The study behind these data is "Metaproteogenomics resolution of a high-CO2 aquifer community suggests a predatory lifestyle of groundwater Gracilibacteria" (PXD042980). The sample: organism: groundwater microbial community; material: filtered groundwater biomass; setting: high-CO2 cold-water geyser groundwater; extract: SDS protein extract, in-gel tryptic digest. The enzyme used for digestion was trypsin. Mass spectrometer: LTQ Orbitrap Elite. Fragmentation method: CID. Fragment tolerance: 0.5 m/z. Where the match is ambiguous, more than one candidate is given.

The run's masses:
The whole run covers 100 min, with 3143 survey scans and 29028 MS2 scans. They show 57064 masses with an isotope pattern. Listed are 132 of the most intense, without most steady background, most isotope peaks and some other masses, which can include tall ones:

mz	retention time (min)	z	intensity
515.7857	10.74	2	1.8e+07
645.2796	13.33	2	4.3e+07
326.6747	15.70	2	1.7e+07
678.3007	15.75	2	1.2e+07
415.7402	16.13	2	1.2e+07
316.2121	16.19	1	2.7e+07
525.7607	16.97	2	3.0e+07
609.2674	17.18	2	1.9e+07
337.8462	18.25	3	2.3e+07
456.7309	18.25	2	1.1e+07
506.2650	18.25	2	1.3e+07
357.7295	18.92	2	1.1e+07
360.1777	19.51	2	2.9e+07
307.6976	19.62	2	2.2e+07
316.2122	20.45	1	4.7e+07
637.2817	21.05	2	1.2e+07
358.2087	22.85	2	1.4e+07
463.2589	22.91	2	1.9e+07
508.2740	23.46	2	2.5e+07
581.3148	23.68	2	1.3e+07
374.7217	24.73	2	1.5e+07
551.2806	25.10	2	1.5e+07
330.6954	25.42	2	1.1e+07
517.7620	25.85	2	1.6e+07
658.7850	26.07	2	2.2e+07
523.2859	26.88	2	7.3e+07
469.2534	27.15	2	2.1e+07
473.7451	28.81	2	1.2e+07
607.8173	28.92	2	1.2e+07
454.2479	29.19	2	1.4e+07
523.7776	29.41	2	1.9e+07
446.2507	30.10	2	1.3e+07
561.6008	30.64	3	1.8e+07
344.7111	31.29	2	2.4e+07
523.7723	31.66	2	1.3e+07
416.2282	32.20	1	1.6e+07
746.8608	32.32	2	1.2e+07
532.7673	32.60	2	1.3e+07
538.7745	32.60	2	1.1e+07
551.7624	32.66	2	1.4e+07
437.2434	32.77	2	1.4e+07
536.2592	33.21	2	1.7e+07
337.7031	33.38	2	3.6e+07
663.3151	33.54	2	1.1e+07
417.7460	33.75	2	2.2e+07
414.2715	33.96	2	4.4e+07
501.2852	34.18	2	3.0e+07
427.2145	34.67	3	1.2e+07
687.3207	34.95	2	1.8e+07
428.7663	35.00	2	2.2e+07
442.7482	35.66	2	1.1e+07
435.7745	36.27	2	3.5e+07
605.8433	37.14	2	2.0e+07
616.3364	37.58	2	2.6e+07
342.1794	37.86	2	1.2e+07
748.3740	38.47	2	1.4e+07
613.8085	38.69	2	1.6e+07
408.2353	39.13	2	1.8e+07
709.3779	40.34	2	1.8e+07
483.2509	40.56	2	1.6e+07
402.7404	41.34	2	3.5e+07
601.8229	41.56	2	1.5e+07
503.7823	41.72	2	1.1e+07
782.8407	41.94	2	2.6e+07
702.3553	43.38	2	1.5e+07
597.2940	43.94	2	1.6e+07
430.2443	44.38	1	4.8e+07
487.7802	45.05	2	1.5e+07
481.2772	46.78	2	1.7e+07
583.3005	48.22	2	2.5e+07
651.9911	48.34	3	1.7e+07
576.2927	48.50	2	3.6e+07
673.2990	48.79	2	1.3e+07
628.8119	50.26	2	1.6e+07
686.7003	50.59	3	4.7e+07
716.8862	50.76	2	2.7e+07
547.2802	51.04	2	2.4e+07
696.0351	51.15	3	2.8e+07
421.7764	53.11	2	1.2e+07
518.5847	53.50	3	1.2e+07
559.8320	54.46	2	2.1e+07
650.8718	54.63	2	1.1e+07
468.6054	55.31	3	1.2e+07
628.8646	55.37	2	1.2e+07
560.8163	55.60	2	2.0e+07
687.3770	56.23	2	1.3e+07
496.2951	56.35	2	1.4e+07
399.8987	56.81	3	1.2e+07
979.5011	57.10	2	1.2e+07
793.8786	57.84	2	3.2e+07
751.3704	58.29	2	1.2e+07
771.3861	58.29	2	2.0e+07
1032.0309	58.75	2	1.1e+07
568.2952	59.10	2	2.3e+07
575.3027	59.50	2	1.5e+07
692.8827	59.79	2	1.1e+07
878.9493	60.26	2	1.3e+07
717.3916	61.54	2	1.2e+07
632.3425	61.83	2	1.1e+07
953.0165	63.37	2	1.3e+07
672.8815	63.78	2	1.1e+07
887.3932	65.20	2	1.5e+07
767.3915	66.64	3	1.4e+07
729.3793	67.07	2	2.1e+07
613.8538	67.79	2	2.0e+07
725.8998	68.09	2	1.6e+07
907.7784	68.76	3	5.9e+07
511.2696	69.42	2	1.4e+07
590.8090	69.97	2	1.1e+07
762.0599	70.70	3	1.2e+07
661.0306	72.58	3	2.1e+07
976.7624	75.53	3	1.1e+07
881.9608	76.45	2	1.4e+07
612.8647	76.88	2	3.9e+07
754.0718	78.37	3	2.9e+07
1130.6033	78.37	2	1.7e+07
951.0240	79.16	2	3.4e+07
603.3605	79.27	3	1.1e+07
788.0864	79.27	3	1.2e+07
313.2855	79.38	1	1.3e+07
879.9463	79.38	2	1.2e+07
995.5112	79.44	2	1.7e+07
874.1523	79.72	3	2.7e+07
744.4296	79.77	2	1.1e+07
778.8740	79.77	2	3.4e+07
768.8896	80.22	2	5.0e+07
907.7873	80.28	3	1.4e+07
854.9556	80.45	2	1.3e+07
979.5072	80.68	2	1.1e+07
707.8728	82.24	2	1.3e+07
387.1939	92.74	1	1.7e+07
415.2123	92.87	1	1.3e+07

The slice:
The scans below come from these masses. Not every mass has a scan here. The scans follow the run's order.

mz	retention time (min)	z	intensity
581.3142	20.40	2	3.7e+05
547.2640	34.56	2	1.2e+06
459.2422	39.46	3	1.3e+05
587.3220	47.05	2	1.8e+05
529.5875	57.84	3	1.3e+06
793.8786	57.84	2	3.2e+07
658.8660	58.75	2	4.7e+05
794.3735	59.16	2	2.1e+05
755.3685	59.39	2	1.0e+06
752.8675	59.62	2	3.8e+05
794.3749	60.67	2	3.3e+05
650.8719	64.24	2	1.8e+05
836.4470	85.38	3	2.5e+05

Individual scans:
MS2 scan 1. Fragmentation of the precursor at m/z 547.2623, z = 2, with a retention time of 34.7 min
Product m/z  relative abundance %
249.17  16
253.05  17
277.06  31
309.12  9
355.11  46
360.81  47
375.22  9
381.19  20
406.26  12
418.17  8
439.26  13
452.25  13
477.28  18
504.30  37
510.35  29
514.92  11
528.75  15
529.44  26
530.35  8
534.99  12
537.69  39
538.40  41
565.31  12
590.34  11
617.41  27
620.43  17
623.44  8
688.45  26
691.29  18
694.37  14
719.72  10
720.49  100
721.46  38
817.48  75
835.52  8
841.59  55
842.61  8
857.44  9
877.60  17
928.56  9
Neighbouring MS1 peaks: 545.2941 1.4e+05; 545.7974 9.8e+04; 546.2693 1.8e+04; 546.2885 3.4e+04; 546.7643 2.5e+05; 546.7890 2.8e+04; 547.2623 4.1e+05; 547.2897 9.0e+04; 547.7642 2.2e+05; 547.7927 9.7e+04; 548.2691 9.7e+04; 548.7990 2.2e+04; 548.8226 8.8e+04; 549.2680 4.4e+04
Assignment: FEEALEEAR, 0.99
Matched peaks: {"a2": 249.17, "b2": 277.06, "y3": 375.22, "b3": 406.26, "b4": 477.28, "y4": 504.30, "prec-H2O²⁺": 538.40, "b5": 590.34, "y5": 617.41, "y6": 688.45, "y7": 817.48}

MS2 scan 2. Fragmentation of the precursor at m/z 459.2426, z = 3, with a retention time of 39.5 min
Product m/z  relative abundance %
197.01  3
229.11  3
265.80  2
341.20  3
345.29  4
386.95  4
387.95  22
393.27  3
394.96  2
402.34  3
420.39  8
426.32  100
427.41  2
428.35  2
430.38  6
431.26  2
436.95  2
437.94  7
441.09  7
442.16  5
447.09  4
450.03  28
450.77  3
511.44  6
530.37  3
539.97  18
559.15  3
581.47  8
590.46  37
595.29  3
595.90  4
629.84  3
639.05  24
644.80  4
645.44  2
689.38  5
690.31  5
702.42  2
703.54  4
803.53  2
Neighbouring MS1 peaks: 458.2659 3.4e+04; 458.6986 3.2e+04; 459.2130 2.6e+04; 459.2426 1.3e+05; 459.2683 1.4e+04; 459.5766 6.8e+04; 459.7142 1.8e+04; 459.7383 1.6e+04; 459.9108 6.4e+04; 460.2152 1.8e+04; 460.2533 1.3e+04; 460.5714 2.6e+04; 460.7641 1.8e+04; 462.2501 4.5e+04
Assignment: VPTGFATTAHAFR, 0.99
Matched peaks: {"b8²⁺ or y11-H2O³⁺": 387.95, "y3": 393.27, "y7²⁺": 402.34, "y12-H2O³⁺": 420.39, "y12³⁺": 426.32, "y8²⁺": 437.94, "y9²⁺": 511.44, "y4": 530.37, "y10²⁺": 539.97, "y11-H2O²⁺": 581.47, "y11²⁺": 590.46, "y12²⁺": 639.05, "y6": 702.42, "y7": 803.53}

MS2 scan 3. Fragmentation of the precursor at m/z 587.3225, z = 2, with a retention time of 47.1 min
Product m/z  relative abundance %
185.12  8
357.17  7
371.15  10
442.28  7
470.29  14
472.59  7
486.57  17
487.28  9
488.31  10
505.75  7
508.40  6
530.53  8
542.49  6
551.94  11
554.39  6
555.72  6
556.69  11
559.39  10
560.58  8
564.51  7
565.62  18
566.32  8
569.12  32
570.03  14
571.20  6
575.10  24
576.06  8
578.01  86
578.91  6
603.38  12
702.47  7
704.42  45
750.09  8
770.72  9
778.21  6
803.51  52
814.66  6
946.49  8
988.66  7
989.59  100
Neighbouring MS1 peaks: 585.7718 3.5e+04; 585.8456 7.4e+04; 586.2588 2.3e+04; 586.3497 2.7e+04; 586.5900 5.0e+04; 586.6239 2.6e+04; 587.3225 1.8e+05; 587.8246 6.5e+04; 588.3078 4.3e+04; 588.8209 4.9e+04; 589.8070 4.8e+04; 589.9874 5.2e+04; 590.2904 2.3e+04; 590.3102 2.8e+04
Assignment: AIGEVTDIVEK, 0.99
Matched peaks: {"b2": 185.12, "y3-H2O": 357.17, "b4": 371.15, "a5": 442.28, "b5": 470.29, "y4": 488.31, "y10²⁺": 551.94, "prec-H2O²⁺": 578.01, "y5": 603.38, "y6": 704.42, "y7": 803.51, "y9": 989.59}

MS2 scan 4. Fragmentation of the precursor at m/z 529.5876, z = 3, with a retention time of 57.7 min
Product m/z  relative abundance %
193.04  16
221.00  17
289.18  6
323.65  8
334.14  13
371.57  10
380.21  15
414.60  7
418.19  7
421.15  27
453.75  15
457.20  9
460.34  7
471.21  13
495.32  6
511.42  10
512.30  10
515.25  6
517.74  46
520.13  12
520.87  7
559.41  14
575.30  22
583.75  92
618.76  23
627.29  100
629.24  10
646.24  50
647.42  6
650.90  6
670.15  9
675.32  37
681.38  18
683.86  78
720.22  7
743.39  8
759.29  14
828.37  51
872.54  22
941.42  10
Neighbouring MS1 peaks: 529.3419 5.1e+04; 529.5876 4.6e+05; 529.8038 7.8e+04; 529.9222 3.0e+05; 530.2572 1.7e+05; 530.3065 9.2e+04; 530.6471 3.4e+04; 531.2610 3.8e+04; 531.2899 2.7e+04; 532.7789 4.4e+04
Assignment: GYLSPYFINNQDR, 0.90
Matched peaks: {"a2": 193.04, "b2": 221.00, "y5²⁺": 323.65, "b3": 334.14, "y6²⁺": 380.21, "b7²⁺": 414.60, "y3": 418.19, "b4": 421.15, "y7²⁺": 453.75, "b8²⁺": 471.21, "y4-NH3": 515.25, "y9²⁺": 583.75, "y10-NH3²⁺ or y10-H2O²⁺": 618.76, "y10²⁺": 627.29, "y5-NH3": 629.24, "y5": 646.24, "y5+i": 647.42, "b6": 681.38, "y11²⁺": 683.86, "y6": 759.29, "b7": 828.37, "b8": 941.42}

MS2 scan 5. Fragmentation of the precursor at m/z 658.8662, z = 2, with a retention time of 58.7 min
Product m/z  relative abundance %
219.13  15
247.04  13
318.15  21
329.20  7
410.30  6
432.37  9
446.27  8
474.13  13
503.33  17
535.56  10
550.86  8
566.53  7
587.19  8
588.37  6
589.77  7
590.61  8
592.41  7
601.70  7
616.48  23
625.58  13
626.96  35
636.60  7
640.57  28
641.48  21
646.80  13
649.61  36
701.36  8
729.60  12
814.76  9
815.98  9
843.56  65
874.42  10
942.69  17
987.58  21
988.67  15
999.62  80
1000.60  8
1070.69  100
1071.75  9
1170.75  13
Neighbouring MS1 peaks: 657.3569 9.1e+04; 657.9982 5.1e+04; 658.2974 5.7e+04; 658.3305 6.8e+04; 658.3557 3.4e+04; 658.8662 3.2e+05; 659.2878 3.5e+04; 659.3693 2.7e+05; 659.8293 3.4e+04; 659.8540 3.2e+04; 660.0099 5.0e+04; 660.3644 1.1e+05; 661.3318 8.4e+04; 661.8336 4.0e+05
Assignment: M[+15.9949]VAGVNILADAVK, 0.99
Matched peaks: {"a2": 219.13, "b2": 247.04, "b3": 318.15, "y4": 432.37, "a5": 446.27, "b5": 474.13, "y5": 503.33, "y6": 616.48, "prec-H2O²⁺": 649.61, "b7": 701.36, "y7": 729.60, "b8": 814.76, "y8": 843.56, "y9": 942.69, "y10": 999.62, "y11": 1070.69, "b12": 1170.75}

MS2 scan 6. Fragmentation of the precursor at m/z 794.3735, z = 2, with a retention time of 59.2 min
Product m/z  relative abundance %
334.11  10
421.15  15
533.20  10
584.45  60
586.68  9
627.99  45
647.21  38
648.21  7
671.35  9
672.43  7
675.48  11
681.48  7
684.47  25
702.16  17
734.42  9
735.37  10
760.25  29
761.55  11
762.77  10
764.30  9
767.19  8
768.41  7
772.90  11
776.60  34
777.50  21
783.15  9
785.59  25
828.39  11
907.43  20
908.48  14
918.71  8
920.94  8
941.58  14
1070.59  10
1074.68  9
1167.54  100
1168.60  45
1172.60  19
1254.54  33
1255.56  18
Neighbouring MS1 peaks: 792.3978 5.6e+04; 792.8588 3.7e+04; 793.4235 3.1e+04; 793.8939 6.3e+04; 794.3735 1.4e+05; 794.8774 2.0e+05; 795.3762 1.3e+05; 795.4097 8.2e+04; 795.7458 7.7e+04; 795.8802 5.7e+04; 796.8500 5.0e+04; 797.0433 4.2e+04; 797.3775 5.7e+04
Against scan 4, the neutral mass is about 0.99 Da heavier. Shared peaks include that scan's b3, b4, b6, b7 and b8.
Assignment: GYLSPYFINN[+0.9840]QDR, 0.65; GYLSPYFINNQ[+0.9840]DR, 0.25; GYLSPYFIN[+0.9840]NQDR, 0.10
Matched peaks, assuming the first: {"b3": 334.11, "b4": 421.15, "y4": 533.20, "y9²⁺": 584.45, "y10²⁺": 627.99, "y5": 647.21, "y5+i": 648.21, "y11-H2O²⁺": 675.48, "b6": 681.48, "y11²⁺": 684.47, "y6": 760.25, "prec-H2O²⁺": 785.59, "b7": 828.39, "y7": 907.43, "y7+i": 908.48, "b8": 941.58, "y8": 1070.59, "y9": 1167.54, "y9+i": 1168.60, "y10": 1254.54, "y10+i": 1255.56}

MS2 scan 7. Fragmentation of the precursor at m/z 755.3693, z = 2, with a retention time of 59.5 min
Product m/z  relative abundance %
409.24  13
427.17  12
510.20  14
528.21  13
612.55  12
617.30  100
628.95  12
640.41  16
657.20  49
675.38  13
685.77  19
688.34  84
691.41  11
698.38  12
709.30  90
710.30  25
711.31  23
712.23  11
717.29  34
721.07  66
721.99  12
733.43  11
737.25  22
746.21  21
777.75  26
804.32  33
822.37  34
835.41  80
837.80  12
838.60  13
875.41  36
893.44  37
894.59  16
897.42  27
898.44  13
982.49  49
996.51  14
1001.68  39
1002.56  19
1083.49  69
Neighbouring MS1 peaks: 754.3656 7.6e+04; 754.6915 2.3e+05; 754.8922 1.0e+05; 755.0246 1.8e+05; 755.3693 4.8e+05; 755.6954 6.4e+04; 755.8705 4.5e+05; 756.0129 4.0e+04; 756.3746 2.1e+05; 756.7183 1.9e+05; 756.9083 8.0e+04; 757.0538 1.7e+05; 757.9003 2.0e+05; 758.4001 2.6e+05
Assignment: QAGGLTFFAPSEER, 0.90
Matched peaks: {"b5-H2O": 409.24, "b5": 427.17, "b6-H2O": 510.20, "b6": 528.21, "y5": 617.30, "b7": 675.38, "y6": 688.34, "y13²⁺": 691.41, "prec-H2O²⁺": 746.21, "b8": 822.37, "y7": 835.41, "b9-H2O": 875.41, "b9": 893.44, "b9+i": 894.59, "y8": 982.49, "y9": 1083.49}

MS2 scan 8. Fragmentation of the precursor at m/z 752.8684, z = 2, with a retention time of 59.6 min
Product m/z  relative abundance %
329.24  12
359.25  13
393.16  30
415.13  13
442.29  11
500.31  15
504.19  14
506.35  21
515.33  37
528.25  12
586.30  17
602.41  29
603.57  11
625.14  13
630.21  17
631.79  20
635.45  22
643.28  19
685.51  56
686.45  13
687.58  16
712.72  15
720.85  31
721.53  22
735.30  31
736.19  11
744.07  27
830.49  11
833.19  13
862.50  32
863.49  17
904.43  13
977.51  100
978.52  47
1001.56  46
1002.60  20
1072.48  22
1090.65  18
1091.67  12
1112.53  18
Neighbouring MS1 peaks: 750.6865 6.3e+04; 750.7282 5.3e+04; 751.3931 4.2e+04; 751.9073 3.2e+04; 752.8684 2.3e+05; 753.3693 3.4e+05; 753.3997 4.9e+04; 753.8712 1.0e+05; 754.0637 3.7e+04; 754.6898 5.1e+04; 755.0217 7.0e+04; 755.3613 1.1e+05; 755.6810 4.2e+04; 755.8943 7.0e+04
Assignment: M[+15.9949]GDLAGNDIGWAIR, 0.60; another sequence or form, 0.40
Matched peaks: {"y3": 359.25, "b4-H2O": 415.13, "b5": 504.19, "y5": 602.41, "y5+i": 603.57, "prec-H2O²⁺": 744.07, "y7": 830.49, "y9": 1001.56, "y9+i": 1002.60, "y10": 1072.48}

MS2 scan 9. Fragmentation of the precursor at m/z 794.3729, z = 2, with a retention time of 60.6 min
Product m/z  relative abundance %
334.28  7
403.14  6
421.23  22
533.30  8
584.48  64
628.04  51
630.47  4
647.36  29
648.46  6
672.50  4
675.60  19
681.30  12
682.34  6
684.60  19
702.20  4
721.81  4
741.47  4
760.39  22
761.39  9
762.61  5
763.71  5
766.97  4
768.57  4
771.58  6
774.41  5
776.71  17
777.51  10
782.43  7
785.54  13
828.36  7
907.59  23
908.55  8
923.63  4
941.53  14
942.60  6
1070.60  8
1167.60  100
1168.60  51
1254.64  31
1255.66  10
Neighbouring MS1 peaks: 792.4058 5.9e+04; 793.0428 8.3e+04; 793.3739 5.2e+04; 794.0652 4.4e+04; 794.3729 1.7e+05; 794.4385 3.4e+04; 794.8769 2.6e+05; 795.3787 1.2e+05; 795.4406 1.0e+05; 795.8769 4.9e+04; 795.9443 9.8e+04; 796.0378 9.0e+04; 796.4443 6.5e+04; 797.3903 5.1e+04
Relative to scan 4, this peptide measures about 0.99 Da heavier. Recurring here: scan 4's b3, b4, b6, b7 and b8.
Assignment: GYLSPYFINN[+0.9840]QDR, 0.60; GYLSPYFINNQ[+0.9840]DR, 0.30; GYLSPYFIN[+0.9840]NQDR, 0.05
Matched peaks, assuming the first: {"b3": 334.28, "b4-H2O": 403.14, "b4": 421.23, "y4": 533.30, "y9²⁺": 584.48, "y10²⁺": 628.04, "y5": 647.36, "y5+i": 648.46, "y11-H2O²⁺": 675.60, "b6": 681.30, "b6+i": 682.34, "y11²⁺": 684.60, "y6": 760.39, "y6+i": 761.39, "prec-H2O²⁺": 785.54, "b7": 828.36, "y7": 907.59, "y7+i": 908.55, "b8-H2O": 923.63, "b8": 941.53, "b8+i": 942.60, "y8": 1070.60, "y9": 1167.60, "y9+i": 1168.60, "y10": 1254.64, "y10+i": 1255.66}

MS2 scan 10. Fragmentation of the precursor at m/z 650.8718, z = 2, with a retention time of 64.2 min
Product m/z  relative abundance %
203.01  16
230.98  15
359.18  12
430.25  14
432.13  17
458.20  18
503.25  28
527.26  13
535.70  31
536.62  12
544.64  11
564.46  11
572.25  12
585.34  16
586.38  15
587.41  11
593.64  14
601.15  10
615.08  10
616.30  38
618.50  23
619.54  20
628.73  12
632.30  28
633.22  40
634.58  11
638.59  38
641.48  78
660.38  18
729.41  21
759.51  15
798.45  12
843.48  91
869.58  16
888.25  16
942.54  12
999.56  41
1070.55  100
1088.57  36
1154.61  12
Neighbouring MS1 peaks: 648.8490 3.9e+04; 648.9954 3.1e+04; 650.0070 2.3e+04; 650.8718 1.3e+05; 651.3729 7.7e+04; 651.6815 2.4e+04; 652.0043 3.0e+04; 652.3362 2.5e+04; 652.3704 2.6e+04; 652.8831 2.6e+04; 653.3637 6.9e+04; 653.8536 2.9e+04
Relative to scan 5, this peptide measures about 15.99 Da lighter. The peaks in common include that scan's y4, y5, y6, y7, y8, y9, y10 and y11. Shifted by that mass: scan 5's b2 to 230.98, b5 to 458.20, b8 to 798.45, b12 to 1154.61.
Assignment: MVAGVNILADAVK, 0.90
Matched peaks: {"a2": 203.01, "b2": 230.98, "b4": 359.18, "a5": 430.25, "y4": 432.13, "b5": 458.20, "y5": 503.25, "y11²⁺": 535.70, "b6": 572.25, "y12²⁺": 585.34, "y6": 616.30, "prec-H2O²⁺": 641.48, "y7": 729.41, "b8": 798.45, "y8": 843.48, "b9": 869.58, "y9": 942.54, "y10": 999.56, "y11": 1070.55, "b12": 1154.61}

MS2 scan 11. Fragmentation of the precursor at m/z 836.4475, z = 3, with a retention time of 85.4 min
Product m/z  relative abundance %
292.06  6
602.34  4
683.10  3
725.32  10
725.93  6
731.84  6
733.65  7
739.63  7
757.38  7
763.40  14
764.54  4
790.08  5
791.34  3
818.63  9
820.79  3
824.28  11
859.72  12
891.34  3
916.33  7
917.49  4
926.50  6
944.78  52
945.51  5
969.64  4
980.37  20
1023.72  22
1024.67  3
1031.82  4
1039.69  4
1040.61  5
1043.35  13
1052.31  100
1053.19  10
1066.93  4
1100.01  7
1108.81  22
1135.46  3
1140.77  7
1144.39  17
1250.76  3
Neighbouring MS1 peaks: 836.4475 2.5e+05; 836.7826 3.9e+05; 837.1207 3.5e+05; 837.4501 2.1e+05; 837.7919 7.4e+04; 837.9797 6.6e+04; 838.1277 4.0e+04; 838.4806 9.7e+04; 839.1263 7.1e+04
Assignment: GYAIGSAGLAALVLFADYTHKLQGA, 0.99
Matched peaks: {"b3": 292.06, "y13²⁺": 731.84, "b9": 790.08, "y15²⁺": 824.28, "y16²⁺": 859.72, "y18²⁺": 944.78, "y19²⁺": 980.37, "y20²⁺": 1023.72, "y21-NH3²⁺ or y21-H2O²⁺": 1043.35, "y21²⁺": 1052.31, "y22²⁺": 1108.81, "b13": 1144.39}

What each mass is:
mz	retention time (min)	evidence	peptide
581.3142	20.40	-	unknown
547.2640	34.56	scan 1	FEEALEEAR
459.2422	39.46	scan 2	VPTGFATTAHAFR
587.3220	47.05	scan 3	AIGEVTDIVEK
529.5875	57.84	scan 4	GYLSPYFINNQDR
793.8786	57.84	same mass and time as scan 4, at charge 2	GYLSPYFINNQDR
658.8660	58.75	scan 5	M[+15.9949]VAGVNILADAVK
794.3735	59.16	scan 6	GYLSPYFINN[+0.9840]QDR (site uncertain)
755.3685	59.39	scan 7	QAGGLTFFAPSEER
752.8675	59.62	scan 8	M[+15.9949]GDLAGNDIGWAIR (uncertain)
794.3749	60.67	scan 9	GYLSPYFINN[+0.9840]QDR (site uncertain)
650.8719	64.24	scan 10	MVAGVNILADAVK
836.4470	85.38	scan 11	GYAIGSAGLAALVLFADYTHKLQGA